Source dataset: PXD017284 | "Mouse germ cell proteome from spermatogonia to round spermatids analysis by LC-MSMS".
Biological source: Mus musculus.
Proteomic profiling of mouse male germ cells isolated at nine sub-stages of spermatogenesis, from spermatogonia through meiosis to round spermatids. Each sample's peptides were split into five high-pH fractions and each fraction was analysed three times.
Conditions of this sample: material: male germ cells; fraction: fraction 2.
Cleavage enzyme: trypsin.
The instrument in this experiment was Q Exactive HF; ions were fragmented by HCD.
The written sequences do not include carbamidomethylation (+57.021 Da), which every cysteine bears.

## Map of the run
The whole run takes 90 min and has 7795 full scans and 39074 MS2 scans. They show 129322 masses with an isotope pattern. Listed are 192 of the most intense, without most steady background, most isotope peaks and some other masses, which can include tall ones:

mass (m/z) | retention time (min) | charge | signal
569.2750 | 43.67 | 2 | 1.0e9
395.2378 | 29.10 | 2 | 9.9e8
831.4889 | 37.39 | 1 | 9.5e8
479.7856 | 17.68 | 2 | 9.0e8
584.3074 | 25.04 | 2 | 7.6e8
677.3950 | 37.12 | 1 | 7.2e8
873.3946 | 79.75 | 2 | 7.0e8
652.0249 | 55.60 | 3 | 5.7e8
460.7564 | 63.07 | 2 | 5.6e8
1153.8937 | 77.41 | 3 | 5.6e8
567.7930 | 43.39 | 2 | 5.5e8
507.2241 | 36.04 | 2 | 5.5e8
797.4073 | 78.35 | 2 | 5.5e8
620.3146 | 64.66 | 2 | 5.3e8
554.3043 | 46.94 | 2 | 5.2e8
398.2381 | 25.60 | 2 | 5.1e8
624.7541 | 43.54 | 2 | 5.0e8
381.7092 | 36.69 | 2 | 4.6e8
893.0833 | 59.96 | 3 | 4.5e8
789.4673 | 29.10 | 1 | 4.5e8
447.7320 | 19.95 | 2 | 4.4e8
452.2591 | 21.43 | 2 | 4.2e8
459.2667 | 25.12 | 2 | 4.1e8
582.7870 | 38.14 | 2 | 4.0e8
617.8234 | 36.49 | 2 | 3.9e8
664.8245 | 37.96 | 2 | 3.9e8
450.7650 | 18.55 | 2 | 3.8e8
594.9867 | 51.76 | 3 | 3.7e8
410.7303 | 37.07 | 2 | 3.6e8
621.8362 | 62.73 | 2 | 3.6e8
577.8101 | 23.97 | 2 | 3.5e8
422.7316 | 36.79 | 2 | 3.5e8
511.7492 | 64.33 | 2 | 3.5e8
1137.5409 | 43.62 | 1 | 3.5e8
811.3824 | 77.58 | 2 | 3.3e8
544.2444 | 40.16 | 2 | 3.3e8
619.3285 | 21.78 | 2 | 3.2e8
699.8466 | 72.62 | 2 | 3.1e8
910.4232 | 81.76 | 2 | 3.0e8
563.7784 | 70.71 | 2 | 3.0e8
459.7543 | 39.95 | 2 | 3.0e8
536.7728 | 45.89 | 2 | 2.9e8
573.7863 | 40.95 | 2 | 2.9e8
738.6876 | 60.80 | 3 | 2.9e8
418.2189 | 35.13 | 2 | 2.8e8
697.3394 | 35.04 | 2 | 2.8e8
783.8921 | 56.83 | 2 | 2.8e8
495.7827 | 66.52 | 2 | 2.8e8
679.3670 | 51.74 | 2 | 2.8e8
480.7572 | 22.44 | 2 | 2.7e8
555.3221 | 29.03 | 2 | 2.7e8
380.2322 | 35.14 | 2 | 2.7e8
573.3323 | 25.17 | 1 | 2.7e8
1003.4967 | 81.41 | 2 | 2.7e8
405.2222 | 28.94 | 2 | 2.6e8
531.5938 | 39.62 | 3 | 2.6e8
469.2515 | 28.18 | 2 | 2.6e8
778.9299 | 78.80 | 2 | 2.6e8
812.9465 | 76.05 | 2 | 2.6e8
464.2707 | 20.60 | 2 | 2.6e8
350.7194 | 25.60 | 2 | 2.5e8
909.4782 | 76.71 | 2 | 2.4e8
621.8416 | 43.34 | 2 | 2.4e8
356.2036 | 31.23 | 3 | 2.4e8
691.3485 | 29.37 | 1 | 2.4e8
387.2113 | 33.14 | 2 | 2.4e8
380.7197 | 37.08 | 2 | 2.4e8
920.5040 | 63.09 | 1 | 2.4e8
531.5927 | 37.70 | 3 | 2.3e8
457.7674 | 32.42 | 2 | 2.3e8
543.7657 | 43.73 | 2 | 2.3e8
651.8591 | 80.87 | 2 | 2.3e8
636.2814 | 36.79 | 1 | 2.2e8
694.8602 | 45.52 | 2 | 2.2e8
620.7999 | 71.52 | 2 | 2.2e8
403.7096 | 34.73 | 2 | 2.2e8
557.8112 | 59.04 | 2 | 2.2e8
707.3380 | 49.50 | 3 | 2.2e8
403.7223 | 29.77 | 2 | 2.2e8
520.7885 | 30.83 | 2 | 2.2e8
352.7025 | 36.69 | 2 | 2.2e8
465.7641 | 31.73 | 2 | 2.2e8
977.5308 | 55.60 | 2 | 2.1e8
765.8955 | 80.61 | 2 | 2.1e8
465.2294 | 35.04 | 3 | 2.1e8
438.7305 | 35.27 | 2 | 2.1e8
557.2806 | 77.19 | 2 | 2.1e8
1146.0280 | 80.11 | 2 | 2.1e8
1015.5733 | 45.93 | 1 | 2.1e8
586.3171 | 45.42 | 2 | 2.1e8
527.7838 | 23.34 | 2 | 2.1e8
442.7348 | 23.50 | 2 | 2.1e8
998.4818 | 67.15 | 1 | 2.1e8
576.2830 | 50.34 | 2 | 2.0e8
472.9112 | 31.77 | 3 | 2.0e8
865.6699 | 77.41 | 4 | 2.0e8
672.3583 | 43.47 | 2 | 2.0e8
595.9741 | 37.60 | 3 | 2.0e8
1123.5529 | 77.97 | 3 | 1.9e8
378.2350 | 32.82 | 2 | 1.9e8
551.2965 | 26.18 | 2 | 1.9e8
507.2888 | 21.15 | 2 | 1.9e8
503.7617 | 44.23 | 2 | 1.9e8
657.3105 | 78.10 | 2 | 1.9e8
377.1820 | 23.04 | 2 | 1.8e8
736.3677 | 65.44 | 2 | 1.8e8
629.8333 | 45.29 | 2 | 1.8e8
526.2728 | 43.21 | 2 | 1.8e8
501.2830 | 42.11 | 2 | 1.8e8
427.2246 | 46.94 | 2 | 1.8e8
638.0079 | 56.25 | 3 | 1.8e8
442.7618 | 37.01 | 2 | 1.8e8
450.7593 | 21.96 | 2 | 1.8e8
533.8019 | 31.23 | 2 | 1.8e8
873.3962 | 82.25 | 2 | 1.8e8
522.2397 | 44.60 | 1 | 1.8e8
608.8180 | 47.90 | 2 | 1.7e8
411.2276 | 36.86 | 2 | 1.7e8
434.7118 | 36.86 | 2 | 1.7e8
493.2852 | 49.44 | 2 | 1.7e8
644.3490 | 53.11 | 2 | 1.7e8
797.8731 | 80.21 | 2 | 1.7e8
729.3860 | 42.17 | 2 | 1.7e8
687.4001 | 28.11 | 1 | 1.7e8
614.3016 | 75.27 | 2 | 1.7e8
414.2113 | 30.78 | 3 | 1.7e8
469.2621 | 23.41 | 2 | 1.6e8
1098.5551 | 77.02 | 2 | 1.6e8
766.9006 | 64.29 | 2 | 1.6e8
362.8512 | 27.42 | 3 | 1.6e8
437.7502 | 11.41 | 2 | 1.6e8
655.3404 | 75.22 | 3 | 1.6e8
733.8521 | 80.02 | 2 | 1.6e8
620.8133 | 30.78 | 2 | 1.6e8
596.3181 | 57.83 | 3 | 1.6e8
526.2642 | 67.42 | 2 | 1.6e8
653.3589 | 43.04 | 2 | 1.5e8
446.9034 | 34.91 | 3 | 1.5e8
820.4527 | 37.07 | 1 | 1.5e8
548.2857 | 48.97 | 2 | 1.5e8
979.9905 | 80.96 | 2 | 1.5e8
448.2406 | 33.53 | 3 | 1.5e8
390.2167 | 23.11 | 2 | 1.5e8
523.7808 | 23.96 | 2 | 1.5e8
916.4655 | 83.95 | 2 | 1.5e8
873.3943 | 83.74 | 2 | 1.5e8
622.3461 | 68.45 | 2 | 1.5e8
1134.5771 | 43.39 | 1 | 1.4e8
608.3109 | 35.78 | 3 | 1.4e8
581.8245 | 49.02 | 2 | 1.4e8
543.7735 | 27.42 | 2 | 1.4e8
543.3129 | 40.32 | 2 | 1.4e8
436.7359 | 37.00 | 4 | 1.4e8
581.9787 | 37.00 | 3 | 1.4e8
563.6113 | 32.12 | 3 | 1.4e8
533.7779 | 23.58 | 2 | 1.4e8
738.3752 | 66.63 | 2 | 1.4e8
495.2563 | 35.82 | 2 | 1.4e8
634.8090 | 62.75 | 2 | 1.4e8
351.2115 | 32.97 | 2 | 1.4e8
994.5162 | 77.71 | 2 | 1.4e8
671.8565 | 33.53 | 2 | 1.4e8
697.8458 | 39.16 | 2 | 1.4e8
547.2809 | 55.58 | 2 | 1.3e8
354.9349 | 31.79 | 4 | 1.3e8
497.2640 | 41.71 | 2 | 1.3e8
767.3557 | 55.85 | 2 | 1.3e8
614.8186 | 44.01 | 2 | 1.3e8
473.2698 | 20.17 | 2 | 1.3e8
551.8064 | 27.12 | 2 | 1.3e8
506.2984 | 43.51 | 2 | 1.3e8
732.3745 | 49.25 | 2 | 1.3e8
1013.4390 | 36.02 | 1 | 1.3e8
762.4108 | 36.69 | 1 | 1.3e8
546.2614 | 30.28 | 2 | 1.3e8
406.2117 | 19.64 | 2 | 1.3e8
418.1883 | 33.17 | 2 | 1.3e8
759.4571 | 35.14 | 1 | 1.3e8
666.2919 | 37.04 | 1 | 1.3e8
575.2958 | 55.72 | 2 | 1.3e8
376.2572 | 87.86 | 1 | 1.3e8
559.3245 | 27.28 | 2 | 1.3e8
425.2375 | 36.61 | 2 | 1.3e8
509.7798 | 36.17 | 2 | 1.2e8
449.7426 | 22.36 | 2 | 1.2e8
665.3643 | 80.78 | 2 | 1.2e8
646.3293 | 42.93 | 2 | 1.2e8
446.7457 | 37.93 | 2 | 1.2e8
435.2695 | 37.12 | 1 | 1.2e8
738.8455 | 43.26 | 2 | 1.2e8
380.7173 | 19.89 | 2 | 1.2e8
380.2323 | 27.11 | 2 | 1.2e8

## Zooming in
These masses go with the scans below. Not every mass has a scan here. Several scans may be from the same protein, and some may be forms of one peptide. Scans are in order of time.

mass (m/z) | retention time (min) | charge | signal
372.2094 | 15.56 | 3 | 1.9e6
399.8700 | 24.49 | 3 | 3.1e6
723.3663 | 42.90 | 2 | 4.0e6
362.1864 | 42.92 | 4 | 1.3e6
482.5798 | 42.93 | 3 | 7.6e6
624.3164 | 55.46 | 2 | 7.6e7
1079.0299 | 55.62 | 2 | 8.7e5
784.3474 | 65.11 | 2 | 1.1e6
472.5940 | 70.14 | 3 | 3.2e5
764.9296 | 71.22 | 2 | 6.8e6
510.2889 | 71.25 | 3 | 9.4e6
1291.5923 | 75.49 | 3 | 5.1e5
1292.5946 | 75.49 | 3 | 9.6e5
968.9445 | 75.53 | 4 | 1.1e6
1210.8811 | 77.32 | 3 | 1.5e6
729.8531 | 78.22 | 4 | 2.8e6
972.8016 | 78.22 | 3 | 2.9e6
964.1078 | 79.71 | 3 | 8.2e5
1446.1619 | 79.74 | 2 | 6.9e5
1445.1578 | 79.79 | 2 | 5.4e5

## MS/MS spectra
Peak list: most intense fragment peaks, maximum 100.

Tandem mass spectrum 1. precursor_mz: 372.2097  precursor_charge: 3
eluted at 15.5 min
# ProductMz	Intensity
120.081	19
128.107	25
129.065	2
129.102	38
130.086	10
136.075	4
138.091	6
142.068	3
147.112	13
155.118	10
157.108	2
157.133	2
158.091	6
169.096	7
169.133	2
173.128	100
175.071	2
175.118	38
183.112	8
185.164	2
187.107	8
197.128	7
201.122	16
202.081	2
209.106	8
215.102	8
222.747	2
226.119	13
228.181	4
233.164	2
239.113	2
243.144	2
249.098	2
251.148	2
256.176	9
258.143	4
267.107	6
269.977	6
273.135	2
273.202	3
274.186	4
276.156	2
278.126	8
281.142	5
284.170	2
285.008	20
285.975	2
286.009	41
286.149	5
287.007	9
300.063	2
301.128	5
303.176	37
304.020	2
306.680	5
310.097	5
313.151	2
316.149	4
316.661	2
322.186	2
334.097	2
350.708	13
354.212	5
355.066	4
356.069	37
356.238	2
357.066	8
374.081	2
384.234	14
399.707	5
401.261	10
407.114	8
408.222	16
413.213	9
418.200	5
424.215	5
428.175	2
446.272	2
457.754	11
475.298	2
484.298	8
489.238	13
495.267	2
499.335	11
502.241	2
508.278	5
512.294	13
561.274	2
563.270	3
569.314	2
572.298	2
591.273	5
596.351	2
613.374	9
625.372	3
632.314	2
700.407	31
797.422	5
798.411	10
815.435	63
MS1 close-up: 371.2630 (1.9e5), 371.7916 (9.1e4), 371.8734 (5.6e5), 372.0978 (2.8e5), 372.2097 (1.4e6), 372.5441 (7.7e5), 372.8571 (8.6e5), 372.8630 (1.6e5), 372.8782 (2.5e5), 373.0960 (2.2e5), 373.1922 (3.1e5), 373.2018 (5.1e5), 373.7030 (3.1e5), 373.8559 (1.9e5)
Shortlist:
1. VTVDSNKPVR (99%)
Assignments:
173.128	a2
815.435	y7
175.118	y1
700.407	y6
201.122	b2
408.222	y7++
350.708	y6++
499.335	y4
457.754	y8++
798.411	y7-NH3
613.374	y5
256.176	y2-H2O
183.112	b2-H2O
158.091	y1-NH3
354.212	y3-NH3
797.422	y7-H2O
399.707	y7-NH3++
508.278	y9++
274.186	y2
316.149	int. TVD
596.351	y5-NH3
157.108	y1-H2O

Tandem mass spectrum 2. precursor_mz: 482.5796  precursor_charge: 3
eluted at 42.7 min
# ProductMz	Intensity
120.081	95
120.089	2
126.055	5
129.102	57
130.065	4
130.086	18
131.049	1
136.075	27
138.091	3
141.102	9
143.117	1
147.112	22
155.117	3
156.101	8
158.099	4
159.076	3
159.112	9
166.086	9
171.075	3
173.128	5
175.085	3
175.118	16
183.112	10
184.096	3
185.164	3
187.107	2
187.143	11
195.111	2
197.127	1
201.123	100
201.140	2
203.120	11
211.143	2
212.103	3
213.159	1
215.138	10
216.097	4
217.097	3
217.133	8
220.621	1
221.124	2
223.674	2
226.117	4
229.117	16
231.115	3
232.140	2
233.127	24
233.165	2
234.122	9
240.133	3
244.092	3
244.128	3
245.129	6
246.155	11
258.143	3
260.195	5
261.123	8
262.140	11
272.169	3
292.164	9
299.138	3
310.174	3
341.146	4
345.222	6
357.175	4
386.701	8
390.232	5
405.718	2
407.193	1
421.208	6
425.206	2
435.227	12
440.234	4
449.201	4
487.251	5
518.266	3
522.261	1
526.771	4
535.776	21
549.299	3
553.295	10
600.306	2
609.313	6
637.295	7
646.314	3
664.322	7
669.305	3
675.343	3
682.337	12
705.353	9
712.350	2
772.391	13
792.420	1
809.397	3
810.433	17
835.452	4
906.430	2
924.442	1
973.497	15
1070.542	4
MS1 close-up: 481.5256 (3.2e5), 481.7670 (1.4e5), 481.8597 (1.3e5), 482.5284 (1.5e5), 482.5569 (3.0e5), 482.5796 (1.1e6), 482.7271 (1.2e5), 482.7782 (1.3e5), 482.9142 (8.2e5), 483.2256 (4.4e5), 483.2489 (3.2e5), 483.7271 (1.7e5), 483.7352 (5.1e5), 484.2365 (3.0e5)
Shortlist:
1. DLFPYKEYKDK (99%)
Assignments:
201.123	a2
120.081	imm. F
129.102	y1-H2O
136.075	imm. Y
233.127	int. PY-CO
147.112	y1
535.776	y8++
130.086	y1-NH3
810.433	y6
229.117	b2
973.497	y7
682.337	y5
262.140	y2
553.295	y4
292.164	int. YK
261.123	int. PY
217.133	int. FP-CO
664.322	y5-H2O
609.313	y9++
421.208	int. YKE
245.129	int. FP
487.251	y7++
390.232	y3
526.771	y8-H2O++
1070.542	y8
549.299	int. KEYK
244.128	y2-H2O
240.133	int. KE-H2O
258.143	int. KE
187.107	y3-NH3++
405.718	y6++
600.306	y9-H2O++
407.193	int. YKD
792.420	y6-H2O

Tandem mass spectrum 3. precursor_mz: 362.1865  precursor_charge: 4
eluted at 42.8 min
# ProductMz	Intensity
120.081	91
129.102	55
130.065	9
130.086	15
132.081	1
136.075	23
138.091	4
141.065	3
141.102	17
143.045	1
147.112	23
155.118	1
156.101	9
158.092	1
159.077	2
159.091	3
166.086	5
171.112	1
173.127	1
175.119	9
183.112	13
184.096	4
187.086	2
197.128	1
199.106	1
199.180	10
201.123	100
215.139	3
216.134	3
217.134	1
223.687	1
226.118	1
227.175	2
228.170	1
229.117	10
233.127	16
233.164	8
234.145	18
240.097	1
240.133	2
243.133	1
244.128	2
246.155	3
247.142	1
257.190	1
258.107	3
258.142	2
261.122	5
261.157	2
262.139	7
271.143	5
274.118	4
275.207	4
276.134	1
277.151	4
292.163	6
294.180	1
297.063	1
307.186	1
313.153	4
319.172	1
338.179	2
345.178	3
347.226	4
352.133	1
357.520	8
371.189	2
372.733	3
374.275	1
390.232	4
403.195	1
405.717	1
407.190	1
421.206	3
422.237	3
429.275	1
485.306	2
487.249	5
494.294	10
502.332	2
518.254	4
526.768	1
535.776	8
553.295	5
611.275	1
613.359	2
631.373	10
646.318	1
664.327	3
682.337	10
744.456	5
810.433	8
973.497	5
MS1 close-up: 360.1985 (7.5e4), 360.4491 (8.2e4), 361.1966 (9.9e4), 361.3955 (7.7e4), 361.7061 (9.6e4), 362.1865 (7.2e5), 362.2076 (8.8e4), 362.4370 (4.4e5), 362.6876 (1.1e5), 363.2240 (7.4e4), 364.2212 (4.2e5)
Same neutral mass as scan 2, in a different charge state and at about the same time. Recurring here: that scan's y3, y4, y5, y6, y6++, y7, y7++ and y8++.
Shortlist:
1. DLFPYKEYKDK (99%)
Assignments:
201.123	a2
120.081	imm. F
129.102	y1-H2O
136.075	imm. Y
147.112	y1
233.127	int. PY-CO
130.086	y1-NH3
229.117	b2
682.337	y5
233.164	int. LF-CO
357.520	y8+++
535.776	y8++
810.433	y6
262.139	y2
292.163	int. YK
487.249	y7++
553.295	y4
973.497	y7
261.122	int. PY
518.254	int. PYKE
277.151	y4++
390.232	y3
664.327	y5-H2O
421.206	int. YKE
240.133	int. KE-H2O
258.142	int. KE
244.128	y2-H2O
261.157	int. LF
405.717	y6++
407.190	int. YKD
403.195	int. YKE-H2O
526.768	y8-H2O++

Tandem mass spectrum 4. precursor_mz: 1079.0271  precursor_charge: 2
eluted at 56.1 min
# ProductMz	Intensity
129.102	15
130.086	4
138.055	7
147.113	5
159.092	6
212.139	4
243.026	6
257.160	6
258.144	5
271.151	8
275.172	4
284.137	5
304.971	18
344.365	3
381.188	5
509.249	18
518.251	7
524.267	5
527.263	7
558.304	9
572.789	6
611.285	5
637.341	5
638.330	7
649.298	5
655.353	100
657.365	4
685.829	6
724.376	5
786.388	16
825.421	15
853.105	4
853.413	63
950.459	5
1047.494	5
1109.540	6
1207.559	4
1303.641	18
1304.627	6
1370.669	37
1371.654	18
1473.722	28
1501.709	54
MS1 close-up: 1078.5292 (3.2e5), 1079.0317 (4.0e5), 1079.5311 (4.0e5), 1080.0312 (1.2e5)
Shortlist:
1. GGRPNEIEPPPPEMPPWQK with an M+1 precursor (90%)
Assignments:
655.353	y5
853.413	b8
1501.709	b14
1370.669	b13
509.249	int. PPWQ
1303.641	y11
786.388	y6
825.421	a8
129.102	y1-H2O
558.304	y4
271.151	b3
638.330	y5-NH3
572.789	b11++
257.160	y2-H2O
1109.540	y9
159.092	imm. W
685.829	b13++
524.267	b10++
284.137	int. PW
258.144	y2-NH3
147.113	y1
381.188	int. PPW
649.298	int. PPPPEM
611.285	b6
950.459	b9
724.376	b7
130.086	y1-NH3
275.172	y2

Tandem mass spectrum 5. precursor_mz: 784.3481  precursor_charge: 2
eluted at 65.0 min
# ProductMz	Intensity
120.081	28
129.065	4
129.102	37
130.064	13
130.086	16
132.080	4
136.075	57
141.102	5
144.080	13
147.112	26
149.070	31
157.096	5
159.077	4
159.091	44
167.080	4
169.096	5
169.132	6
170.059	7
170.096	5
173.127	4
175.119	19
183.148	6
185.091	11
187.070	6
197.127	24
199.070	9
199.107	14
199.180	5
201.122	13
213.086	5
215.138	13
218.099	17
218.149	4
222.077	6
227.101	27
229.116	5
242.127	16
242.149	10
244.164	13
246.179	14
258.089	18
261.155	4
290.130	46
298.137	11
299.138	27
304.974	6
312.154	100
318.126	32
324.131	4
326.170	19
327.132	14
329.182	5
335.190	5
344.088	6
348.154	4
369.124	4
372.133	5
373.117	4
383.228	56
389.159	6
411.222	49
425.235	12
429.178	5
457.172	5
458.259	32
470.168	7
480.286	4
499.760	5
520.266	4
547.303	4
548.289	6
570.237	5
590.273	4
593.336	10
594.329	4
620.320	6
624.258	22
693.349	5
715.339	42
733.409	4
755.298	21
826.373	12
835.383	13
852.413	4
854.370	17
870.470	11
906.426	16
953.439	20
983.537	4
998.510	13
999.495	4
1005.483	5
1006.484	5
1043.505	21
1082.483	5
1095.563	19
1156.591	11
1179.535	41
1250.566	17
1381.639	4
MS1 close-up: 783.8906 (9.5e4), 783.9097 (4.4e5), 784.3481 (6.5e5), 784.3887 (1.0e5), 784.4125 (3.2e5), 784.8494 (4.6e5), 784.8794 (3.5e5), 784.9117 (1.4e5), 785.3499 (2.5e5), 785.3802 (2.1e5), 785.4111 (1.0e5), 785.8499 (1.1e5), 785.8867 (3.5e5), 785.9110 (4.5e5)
Shortlist:
1. WMAPEVVMCETSK (99%)
Assignments:
290.130	a2
159.091	imm. W
1179.535	y10
129.102	y1-H2O
318.126	b2
147.112	y1
624.258	y5
755.298	y6
953.439	y8
326.170	int. PEV
1250.566	y11
854.370	y7
130.086	y1-NH3
425.235	int. PEVV
298.137	int. APE
389.159	b3
429.178	int. MAPE
1082.483	y9
335.190	y3
590.273	y10++

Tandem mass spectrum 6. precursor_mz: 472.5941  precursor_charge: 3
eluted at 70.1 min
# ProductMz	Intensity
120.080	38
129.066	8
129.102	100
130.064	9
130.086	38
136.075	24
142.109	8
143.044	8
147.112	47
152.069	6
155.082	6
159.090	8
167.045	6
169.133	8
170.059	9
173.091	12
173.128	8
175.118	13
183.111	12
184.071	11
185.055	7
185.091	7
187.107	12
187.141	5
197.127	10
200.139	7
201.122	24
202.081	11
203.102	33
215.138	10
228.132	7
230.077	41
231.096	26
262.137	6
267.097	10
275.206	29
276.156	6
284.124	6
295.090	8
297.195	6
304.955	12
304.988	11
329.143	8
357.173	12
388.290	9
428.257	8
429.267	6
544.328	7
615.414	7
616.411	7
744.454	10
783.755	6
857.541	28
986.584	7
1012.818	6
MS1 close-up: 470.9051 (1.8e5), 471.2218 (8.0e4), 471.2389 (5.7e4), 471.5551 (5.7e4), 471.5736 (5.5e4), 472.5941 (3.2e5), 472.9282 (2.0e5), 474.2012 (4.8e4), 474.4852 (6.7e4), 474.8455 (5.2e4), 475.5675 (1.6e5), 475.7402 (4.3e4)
Shortlist:
1. NDVTELENLIKK (99%)
Assignments:
129.102	y1-H2O
147.112	y1
230.077	b2
130.086	y1-NH3
275.206	y2
857.541	y7
357.173	int. LEN
202.081	a2
744.454	y6
388.290	y3
329.143	b3
986.584	y8
615.414	y5
429.267	y7++

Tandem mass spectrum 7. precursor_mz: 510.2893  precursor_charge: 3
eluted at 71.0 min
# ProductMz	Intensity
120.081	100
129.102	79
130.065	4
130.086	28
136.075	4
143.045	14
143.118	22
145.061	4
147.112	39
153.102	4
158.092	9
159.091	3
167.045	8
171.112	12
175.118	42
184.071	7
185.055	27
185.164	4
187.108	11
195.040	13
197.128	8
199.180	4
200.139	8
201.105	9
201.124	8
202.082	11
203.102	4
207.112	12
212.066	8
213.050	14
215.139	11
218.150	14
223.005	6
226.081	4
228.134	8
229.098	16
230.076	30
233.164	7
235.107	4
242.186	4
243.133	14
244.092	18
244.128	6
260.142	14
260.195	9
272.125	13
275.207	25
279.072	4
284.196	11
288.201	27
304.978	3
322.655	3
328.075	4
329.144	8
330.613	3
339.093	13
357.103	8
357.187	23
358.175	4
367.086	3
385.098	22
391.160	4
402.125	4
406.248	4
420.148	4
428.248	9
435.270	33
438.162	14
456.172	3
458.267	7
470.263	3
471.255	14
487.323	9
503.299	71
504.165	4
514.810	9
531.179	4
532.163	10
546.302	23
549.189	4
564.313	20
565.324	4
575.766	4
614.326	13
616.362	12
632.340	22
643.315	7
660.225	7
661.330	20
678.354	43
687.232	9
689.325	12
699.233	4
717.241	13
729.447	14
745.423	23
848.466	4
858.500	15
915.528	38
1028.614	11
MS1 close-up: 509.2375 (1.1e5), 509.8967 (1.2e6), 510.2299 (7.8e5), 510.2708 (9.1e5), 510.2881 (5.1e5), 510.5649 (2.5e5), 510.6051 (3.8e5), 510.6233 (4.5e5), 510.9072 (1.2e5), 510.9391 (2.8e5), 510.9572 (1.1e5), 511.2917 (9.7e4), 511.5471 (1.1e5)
Shortlist:
1. IKNDVTELENLIK (90%)
Assignments:
129.102	y1-H2O
147.112	y1
130.086	y1-NH3
471.255	b4
729.447	y6
616.362	y5
487.323	y4
260.195	y2
242.186	b2

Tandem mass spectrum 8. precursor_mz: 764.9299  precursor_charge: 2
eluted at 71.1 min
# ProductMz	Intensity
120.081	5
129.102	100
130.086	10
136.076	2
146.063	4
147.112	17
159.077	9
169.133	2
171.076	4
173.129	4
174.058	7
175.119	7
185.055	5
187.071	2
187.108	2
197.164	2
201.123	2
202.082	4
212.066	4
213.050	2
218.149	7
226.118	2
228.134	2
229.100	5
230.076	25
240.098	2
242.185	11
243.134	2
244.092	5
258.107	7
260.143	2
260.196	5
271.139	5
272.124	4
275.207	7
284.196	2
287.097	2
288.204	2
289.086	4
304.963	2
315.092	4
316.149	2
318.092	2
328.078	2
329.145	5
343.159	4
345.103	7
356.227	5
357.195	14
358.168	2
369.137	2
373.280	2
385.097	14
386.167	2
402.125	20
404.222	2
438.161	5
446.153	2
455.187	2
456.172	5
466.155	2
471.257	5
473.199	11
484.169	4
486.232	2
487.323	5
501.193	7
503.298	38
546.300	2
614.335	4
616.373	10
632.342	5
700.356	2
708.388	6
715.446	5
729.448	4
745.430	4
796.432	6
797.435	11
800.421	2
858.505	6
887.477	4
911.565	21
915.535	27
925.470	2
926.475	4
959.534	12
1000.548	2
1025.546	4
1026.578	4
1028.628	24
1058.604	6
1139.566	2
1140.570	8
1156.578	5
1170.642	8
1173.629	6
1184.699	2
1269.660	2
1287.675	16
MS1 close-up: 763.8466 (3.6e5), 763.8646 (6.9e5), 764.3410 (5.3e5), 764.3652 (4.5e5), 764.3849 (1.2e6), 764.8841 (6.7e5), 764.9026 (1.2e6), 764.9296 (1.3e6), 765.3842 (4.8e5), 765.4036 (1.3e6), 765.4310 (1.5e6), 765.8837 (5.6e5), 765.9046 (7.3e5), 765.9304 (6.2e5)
Same neutral mass as scan 7, at another charge and at about the same time. The peaks in common include scan 7's b2, b4, y1, y2, y4, y5 and y6.
Shortlist:
1. IKNDVTELENLIK (99%)
Assignments:
129.102	y1-H2O
147.112	y1
1287.675	y11
959.534	y8
242.185	b2
130.086	y1-NH3
616.373	y5
708.388	y12++
1173.629	y10
1058.604	y9
1156.578	b10
471.257	b4
487.323	y4
260.196	y2
356.227	b3
729.448	y6
1269.660	b11
373.280	y3
800.421	b7
1139.566	b10-NH3

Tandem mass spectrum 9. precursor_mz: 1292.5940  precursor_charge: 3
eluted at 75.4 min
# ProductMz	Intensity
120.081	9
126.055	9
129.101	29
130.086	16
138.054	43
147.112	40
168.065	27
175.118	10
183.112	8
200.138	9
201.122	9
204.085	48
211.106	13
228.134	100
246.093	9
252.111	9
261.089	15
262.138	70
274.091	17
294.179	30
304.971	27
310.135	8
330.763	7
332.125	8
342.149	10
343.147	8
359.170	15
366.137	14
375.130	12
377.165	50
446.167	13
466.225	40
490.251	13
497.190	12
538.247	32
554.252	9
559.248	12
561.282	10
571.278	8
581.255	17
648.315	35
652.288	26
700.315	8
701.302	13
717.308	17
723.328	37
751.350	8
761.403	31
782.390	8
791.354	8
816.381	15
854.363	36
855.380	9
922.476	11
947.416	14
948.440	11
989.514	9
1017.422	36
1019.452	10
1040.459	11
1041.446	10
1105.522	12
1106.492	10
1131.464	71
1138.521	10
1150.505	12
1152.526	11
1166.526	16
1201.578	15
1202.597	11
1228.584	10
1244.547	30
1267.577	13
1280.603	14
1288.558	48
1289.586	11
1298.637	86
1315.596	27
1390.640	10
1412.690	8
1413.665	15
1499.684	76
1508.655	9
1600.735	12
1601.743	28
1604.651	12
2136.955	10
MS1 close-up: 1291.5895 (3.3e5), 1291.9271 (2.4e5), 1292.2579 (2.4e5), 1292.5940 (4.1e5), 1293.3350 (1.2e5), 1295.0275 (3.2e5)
Shortlist:
1. SREESQVMGTGN(deam)LQSTMLEGHGMNPPDLDLSAIDDK with an M+2 precursor (45%)
2. SREESQVMGTGNLQSTMLEGHGMNPPDLDLSAIDDK with an M+3 precursor (25%)
3. SREESQVMGTGNLQSTMLEGHGMN(deam)PPDLDLSAIDDK with an M+2 precursor (15%)
4. SREESQVMGTGNLQ(deam)STMLEGHGMNPPDLDLSAIDDK with an M+2 precursor (10%)
A deamidated peptide is hard to tell from a heavier isotope of the unmodified one.
Assignments (top candidate):
1298.637	y12
1499.684	b28++
262.138	y2
377.165	y3
1288.558	b24++
147.112	y1
648.315	y6
538.247	int. PPDLD
761.403	y7
129.101	y1-H2O
1601.743	y15 13C
717.308	b6
130.086	y1-NH3
1201.578	y11
816.381	b7
359.170	int. QVM
947.416	b8
490.251	y4
1600.735	y15
1040.459	b19++
2136.955	b20
561.282	y5
1390.640	b13
989.514	y9
1412.690	y13

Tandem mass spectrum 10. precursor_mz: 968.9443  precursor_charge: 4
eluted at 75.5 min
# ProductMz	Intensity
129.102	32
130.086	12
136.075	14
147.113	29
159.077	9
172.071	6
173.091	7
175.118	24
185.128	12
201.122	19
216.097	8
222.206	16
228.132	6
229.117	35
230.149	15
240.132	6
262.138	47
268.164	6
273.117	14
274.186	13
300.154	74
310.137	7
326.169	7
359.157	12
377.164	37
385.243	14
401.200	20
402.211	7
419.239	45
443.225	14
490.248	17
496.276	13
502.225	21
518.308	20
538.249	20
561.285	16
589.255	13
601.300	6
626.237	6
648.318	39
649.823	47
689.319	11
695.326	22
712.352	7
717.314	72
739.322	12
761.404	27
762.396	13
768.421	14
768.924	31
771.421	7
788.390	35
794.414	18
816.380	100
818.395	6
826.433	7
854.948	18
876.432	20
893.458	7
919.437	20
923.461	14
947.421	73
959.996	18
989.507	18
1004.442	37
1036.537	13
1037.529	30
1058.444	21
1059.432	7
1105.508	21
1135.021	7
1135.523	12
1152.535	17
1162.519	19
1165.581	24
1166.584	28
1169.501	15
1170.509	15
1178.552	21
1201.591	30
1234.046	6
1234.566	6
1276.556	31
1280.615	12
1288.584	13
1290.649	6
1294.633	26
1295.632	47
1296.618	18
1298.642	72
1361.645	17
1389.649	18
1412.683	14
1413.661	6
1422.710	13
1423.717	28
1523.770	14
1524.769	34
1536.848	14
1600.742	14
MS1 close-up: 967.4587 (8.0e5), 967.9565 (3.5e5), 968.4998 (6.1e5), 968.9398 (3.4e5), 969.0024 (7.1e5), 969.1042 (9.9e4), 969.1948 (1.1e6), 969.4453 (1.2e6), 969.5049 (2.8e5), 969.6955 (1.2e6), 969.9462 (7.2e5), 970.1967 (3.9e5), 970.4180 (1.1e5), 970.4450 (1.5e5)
Shortlist:
1. SREESQVMGTGNLQSTMLEGHGMNPPDLDLSAIDDK (99%)
Assignments:
816.380	b7
947.421	b8
1298.642	y12
717.314	b6
649.823	y12++
262.138	y2
648.318	y6
377.164	y3
1004.442	b9
788.390	a7
129.102	y1-H2O
1276.556	b12
1201.591	y11
147.113	y1
761.404	y7
695.326	b13++
502.225	b4
1178.552	y22++
876.432	y8
538.249	int. PPDLD
201.122	int. LS
1162.519	b11
1389.649	b13
989.507	y9
490.248	y4
1361.645	a13
561.285	y5
1412.683	y13
273.117	int. TGN
443.225	int. NLQS
1600.742	y15
385.243	int. LSAI
589.255	b5
130.086	y1-NH3
185.128	int. AI
1135.523	y21++ 13C
359.157	b6++
689.319	a6
159.077	int. GT
216.097	int. SQ
326.169	int. PDL
1135.021	y21++
310.137	int. PPD
601.300	y11++
1234.046	y23-NH3++
172.071	int. GN
228.132	int. QV
Likely co-fragmented peptide: VEALTKEELEFEVPFR, charge 2, m/z 968.50; its peaks: y1 175.118, b2 229.117, b3 300.154, y3 419.239, y4 518.308, b7 771.421, y6 794.414, y7 923.461, y8 1036.537, y9 1165.581, y10 1294.633, y12 1523.770

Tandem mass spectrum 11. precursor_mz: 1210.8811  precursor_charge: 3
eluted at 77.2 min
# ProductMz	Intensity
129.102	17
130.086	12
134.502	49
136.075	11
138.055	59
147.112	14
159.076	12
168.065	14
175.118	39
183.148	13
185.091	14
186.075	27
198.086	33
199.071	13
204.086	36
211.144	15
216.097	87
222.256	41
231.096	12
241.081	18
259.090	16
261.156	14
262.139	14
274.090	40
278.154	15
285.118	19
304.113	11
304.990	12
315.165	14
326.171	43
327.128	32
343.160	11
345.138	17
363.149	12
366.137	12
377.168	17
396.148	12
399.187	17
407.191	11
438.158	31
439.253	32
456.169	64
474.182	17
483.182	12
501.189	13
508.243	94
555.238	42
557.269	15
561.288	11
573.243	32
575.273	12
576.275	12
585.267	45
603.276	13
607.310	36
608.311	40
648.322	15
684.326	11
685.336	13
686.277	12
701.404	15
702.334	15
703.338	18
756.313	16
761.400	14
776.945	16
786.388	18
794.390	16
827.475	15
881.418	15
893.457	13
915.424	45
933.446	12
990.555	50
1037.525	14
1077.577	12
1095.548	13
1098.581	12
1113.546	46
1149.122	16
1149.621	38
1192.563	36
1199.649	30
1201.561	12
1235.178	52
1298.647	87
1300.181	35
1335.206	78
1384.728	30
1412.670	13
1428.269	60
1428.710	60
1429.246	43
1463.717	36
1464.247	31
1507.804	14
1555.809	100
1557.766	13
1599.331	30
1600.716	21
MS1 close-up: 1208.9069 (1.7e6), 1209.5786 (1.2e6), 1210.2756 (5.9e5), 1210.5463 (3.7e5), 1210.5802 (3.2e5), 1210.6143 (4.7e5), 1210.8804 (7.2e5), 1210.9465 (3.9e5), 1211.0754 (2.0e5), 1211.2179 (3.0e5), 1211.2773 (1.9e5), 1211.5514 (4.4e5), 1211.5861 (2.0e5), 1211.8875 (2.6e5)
Shortlist:
1. EESQVMGTGNLQSTMLEGHGMNPPDLDLSAIDDK with an M+1 precursor (90%)
Assignments:
1298.647	y12
456.169	b4-H2O
555.238	b5-H2O
573.243	b5
241.081	b2-H2O
129.102	y1-H2O
474.182	b4
377.168	y3
259.090	b2
648.322	y6
262.139	y2
147.112	y1
761.400	y7
1412.670	y13
130.086	y1-NH3
231.096	a2
686.277	b6-H2O
561.288	y5

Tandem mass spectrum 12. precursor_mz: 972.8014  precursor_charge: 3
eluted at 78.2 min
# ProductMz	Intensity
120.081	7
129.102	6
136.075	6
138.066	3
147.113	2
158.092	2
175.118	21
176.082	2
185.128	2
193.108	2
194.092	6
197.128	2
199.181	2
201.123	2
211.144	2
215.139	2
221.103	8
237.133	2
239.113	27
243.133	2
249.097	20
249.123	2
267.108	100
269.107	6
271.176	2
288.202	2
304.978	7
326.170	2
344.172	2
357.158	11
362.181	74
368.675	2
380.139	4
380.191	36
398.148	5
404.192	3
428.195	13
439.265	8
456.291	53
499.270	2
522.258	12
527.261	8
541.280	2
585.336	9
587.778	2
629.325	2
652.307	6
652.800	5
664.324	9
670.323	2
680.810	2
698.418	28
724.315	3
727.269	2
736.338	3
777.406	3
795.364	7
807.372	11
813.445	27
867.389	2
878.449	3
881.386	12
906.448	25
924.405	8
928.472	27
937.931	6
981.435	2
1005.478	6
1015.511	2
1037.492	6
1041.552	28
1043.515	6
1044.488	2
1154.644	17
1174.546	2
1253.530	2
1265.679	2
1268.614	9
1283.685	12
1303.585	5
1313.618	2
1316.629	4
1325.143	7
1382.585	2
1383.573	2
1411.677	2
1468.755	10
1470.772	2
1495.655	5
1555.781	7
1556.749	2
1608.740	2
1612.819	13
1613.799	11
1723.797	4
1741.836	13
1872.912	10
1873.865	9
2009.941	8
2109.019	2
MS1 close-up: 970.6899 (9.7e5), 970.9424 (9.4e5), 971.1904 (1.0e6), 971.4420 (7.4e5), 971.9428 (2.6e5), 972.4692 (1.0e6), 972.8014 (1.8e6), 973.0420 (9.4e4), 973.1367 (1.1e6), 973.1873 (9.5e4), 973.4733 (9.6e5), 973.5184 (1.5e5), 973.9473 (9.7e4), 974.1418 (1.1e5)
Shortlist:
1. HELPMQAVHMEGSGQELLDDLEPALR with an M+1 precursor (99%)
Assignments:
267.108	b2
362.181	b3-H2O
456.291	y4
380.191	b3
1041.552	y9
698.418	y6
239.113	a2
928.472	y8
813.445	y7
906.448	b8
175.118	y1
249.097	b2-H2O
1154.644	y10
1741.836	y16
1612.819	y15
428.195	int. PMQA
1283.685	y11
881.386	b16++
522.258	b9++
357.158	int. PMQ
807.372	b7
1872.912	y17
1468.755	y13
585.336	y5
1268.614	y23++
664.324	int. PMQAVH
527.261	int. PMQAV
2009.941	y18
439.265	y4-NH3
1555.781	y14
1325.143	y24++
269.107	int. HM
1005.478	y18++
652.307	b11++
937.931	b17++
1043.515	b9
1303.585	b11
398.148	int. HME
1316.629	y24-NH3++
380.139	int. HME-H2O
736.338	b6
404.192	b7++
724.315	b13++
878.449	a8
271.176	y2-NH3
368.675	b6++
587.778	b10++
185.128	int. AL
243.133	int. EL
288.202	y2
2109.019	y19
211.144	int. LP
1265.679	y11-H2O
1015.511	a9
1174.546	b10
237.133	int. VH
680.810	b12++
215.139	int. EL-CO
158.092	y1-NH3

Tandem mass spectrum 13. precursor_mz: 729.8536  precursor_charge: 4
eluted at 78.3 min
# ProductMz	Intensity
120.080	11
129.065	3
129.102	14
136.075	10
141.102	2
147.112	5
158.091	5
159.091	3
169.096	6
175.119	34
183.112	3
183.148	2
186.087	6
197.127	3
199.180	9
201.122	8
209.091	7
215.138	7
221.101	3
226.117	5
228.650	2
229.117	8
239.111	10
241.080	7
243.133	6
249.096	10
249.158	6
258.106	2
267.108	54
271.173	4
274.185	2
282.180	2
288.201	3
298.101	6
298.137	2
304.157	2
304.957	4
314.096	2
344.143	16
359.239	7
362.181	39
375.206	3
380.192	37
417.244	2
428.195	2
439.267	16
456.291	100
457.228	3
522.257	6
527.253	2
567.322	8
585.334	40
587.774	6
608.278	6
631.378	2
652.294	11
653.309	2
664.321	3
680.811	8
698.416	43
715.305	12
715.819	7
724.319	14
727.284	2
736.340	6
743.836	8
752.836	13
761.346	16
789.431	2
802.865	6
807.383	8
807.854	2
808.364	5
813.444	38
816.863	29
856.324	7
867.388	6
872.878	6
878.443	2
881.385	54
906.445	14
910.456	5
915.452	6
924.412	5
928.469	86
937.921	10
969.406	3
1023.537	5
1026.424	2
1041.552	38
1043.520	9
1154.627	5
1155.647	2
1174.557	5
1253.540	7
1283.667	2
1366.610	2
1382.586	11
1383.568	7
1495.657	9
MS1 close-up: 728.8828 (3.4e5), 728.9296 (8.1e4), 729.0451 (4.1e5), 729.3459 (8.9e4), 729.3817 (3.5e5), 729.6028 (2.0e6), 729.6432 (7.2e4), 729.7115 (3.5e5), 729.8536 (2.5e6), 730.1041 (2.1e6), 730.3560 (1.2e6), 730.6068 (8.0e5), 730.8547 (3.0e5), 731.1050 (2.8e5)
Shortlist:
1. HELPMQAVHMEGSGQELLDDLEPALR with an M+1 precursor (99%)
Assignments:
456.291	y4
928.469	y8
267.108	b2
881.385	b16++
698.416	y6
585.334	y5
362.181	b3-H2O
1041.552	y9
813.444	y7
380.192	b3
175.119	y1
816.863	b15++
344.143	int. LDD
439.267	y4-NH3
906.445	b8
724.319	b13++
752.836	b14++
652.294	b11++
249.096	b2-H2O
239.111	a2
937.921	b17++
1043.520	b9
201.122	int. LD-CO
807.383	b7
680.811	b12++
567.322	y5-H2O
743.836	b14-H2O++
229.117	int. LD
215.138	int. EL-CO
359.239	y3
715.819	b13-NH3++
872.878	b16-NH3++
186.087	int. GQ
243.133	int. EL
169.096	int. PA
608.278	b5
522.257	b9++
587.774	b10++
736.340	b6
158.091	y1-NH3
1174.557	b10
910.456	y8-H2O
1154.627	y10
1023.537	y9-H2O
271.173	y2-NH3
664.321	int. PMQAVH
288.201	y2
457.228	int. LLDD
1283.667	y11
807.854	b15-H2O++
258.106	int. QE
228.650	y4++
428.195	int. PMQA
298.137	int. EPA
141.102	int. PA-CO
282.180	int. PAL

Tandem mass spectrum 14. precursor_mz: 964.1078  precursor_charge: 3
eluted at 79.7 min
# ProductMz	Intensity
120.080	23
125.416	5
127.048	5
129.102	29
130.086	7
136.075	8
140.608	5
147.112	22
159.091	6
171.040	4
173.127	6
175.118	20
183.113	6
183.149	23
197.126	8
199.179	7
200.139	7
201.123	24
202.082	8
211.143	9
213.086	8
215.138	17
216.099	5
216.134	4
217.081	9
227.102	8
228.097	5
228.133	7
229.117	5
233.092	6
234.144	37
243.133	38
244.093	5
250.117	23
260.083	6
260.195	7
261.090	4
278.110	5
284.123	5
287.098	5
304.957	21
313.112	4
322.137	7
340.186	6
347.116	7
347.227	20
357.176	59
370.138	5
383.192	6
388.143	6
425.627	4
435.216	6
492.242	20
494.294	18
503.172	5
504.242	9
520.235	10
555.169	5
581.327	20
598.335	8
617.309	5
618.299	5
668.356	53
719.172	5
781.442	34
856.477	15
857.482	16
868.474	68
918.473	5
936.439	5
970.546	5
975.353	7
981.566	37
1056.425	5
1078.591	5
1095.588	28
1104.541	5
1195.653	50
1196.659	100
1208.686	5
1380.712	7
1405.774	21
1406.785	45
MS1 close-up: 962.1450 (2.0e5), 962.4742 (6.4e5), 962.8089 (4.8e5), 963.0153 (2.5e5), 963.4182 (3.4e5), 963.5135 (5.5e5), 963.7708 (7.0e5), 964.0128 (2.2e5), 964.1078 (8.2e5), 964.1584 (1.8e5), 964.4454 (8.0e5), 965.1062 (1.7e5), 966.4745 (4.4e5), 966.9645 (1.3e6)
Shortlist:
1. GNDTDSGTGSTVENSSGDLNLSISSFLSK with an M+1 precursor (95%)
Assignments:
868.474	y8
668.356	y6
981.566	y9
234.144	y2
781.442	y7
129.102	y1-H2O
1095.588	y10
120.080	imm. F
147.112	y1
581.327	y5
347.227	y3
494.294	y4
322.137	int. SSF
347.116	int. SSGD
130.086	y1-NH3
975.353	b11-H2O
388.143	b4
370.138	b4-H2O
503.172	b5
216.099	int. GTG
1208.686	y11
287.098	b3
216.134	y2-H2O

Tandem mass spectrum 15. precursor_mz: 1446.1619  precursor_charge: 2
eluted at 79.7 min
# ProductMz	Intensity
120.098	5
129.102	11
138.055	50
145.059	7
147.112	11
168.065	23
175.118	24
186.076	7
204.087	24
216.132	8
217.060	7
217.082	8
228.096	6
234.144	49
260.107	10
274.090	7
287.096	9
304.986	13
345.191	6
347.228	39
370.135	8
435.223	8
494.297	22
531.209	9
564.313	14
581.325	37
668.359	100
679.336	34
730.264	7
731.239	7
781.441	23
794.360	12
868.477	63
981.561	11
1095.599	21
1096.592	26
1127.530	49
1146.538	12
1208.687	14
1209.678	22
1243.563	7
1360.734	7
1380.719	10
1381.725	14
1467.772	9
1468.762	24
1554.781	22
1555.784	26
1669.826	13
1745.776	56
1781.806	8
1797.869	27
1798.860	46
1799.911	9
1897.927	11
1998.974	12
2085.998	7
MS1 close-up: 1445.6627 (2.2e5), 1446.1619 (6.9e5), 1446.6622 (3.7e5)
Shortlist:
1. GNDTDSGTGSTVENSSGDLN(deam)LSISSFLSK with an M+1 precursor (45%)
2. GNDTDSGTGSTVEN(deam)SSGDLNLSISSFLSK with an M+1 precursor (40%)
Assignments (top candidate):
668.359	y6
868.477	y8
234.144	y2
1798.860	y17
347.228	y3
581.325	y5
1555.784	y15
1096.592	y10
1468.762	y14
781.441	y7
1209.678	y11
494.297	y4
1381.725	y13
564.313	y5-NH3
1669.826	y16
1998.974	y19
981.561	y9
147.112	y1
1897.927	y18
129.102	y1-H2O
287.096	b3
216.132	y2-H2O
217.082	int. DT
435.223	int. ISSF
370.135	b4-H2O
730.264	b8-H2O
2085.998	y20
1243.563	y25-NH3++
145.059	int. SG
731.239	b8-NH3

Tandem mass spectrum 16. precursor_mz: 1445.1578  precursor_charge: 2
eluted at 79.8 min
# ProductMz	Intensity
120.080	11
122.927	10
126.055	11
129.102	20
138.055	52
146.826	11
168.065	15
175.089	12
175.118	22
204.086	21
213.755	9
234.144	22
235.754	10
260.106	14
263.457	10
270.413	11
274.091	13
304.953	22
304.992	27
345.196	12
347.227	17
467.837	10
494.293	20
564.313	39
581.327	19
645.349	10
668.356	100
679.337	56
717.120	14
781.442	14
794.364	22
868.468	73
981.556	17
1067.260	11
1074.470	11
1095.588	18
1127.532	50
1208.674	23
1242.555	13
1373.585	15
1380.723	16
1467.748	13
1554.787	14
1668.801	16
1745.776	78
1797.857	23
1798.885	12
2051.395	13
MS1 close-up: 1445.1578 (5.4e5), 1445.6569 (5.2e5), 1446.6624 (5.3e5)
Shortlist:
1. GNDTDSGTGSTVENSSGDLNLSISSFLSK (99%)
Assignments:
668.356	y6
868.468	y8
1797.857	y17
1208.674	y11
234.144	y2
494.293	y4
129.102	y1-H2O
581.327	y5
1095.588	y10
347.227	y3
981.556	y9
1380.723	y13
1668.801	y16
781.442	y7
1554.787	y15
1467.748	y14
120.080	imm. F

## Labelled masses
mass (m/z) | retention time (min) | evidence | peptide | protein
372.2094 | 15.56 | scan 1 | VTVDSNKPVR | Slk
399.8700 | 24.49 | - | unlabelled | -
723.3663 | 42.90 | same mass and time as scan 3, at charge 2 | DLFPYKEYKDK | Hdgfl3
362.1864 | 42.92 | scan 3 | DLFPYKEYKDK | Hdgfl3
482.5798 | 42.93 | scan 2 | DLFPYKEYKDK | Hdgfl3
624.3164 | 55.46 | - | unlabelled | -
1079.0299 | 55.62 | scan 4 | GGRPNEIEPPPPEMPPWQK with an M+1 precursor | Fam98b (or a close relative)
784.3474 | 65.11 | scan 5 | WMAPEVVMCETSK | Slk
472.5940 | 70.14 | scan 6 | NDVTELENLIKK | Sfr1
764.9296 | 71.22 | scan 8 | IKNDVTELENLIK | Sfr1
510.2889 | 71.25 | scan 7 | IKNDVTELENLIK | Sfr1
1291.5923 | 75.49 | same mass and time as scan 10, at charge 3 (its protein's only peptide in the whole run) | SREESQVMGTGNLQSTMLEGHGMNPPDLDLSAIDDK | Haus8 (rests on one peptide)
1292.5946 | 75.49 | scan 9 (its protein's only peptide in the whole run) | SREESQVMGTGN(deam)LQSTMLEGHGMNPPDLDLSAIDDK with an M+2 precursor (uncertain) | Haus8 (rests on one peptide)
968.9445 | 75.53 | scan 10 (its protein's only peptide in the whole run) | SREESQVMGTGNLQSTMLEGHGMNPPDLDLSAIDDK | Haus8 (rests on one peptide)
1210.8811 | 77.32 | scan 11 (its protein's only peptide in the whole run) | EESQVMGTGNLQSTMLEGHGMNPPDLDLSAIDDK with an M+1 precursor | Haus8 (rests on one peptide)
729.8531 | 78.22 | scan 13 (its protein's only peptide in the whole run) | HELPMQAVHMEGSGQELLDDLEPALR with an M+1 precursor | Haus8 (rests on one peptide)
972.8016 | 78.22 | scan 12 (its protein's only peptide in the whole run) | HELPMQAVHMEGSGQELLDDLEPALR with an M+1 precursor | Haus8 (rests on one peptide)
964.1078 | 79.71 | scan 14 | GNDTDSGTGSTVENSSGDLNLSISSFLSK with an M+1 precursor | Slk
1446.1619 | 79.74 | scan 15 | GNDTDSGTGSTVENSSGDLN(deam)LSISSFLSK with an M+1 precursor (uncertain) | Slk
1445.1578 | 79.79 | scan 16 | GNDTDSGTGSTVENSSGDLNLSISSFLSK | Slk

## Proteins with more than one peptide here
- Scans 1, 5, 14, 15 and 16: 3 peptides of STE20-like serine/threonine-protein kinase (Slk, O54988). These scans cover residues 196-208, 292-301 and 743-771 of its 1233 residues.
- Scans 6, 7 and 8: 2 peptides of Swi5-dependent recombination DNA repair protein 1 homolog (Sfr1, Q8BP27). These scans cover residues 254-267 of its 319 residues.
- Scans 9, 10, 11, 12 and 13: 3 peptides of HAUS augmin-like complex subunit 8 (Haus8, Q99L00). These scans cover residues 69-104 and 245-270 of its 373 residues.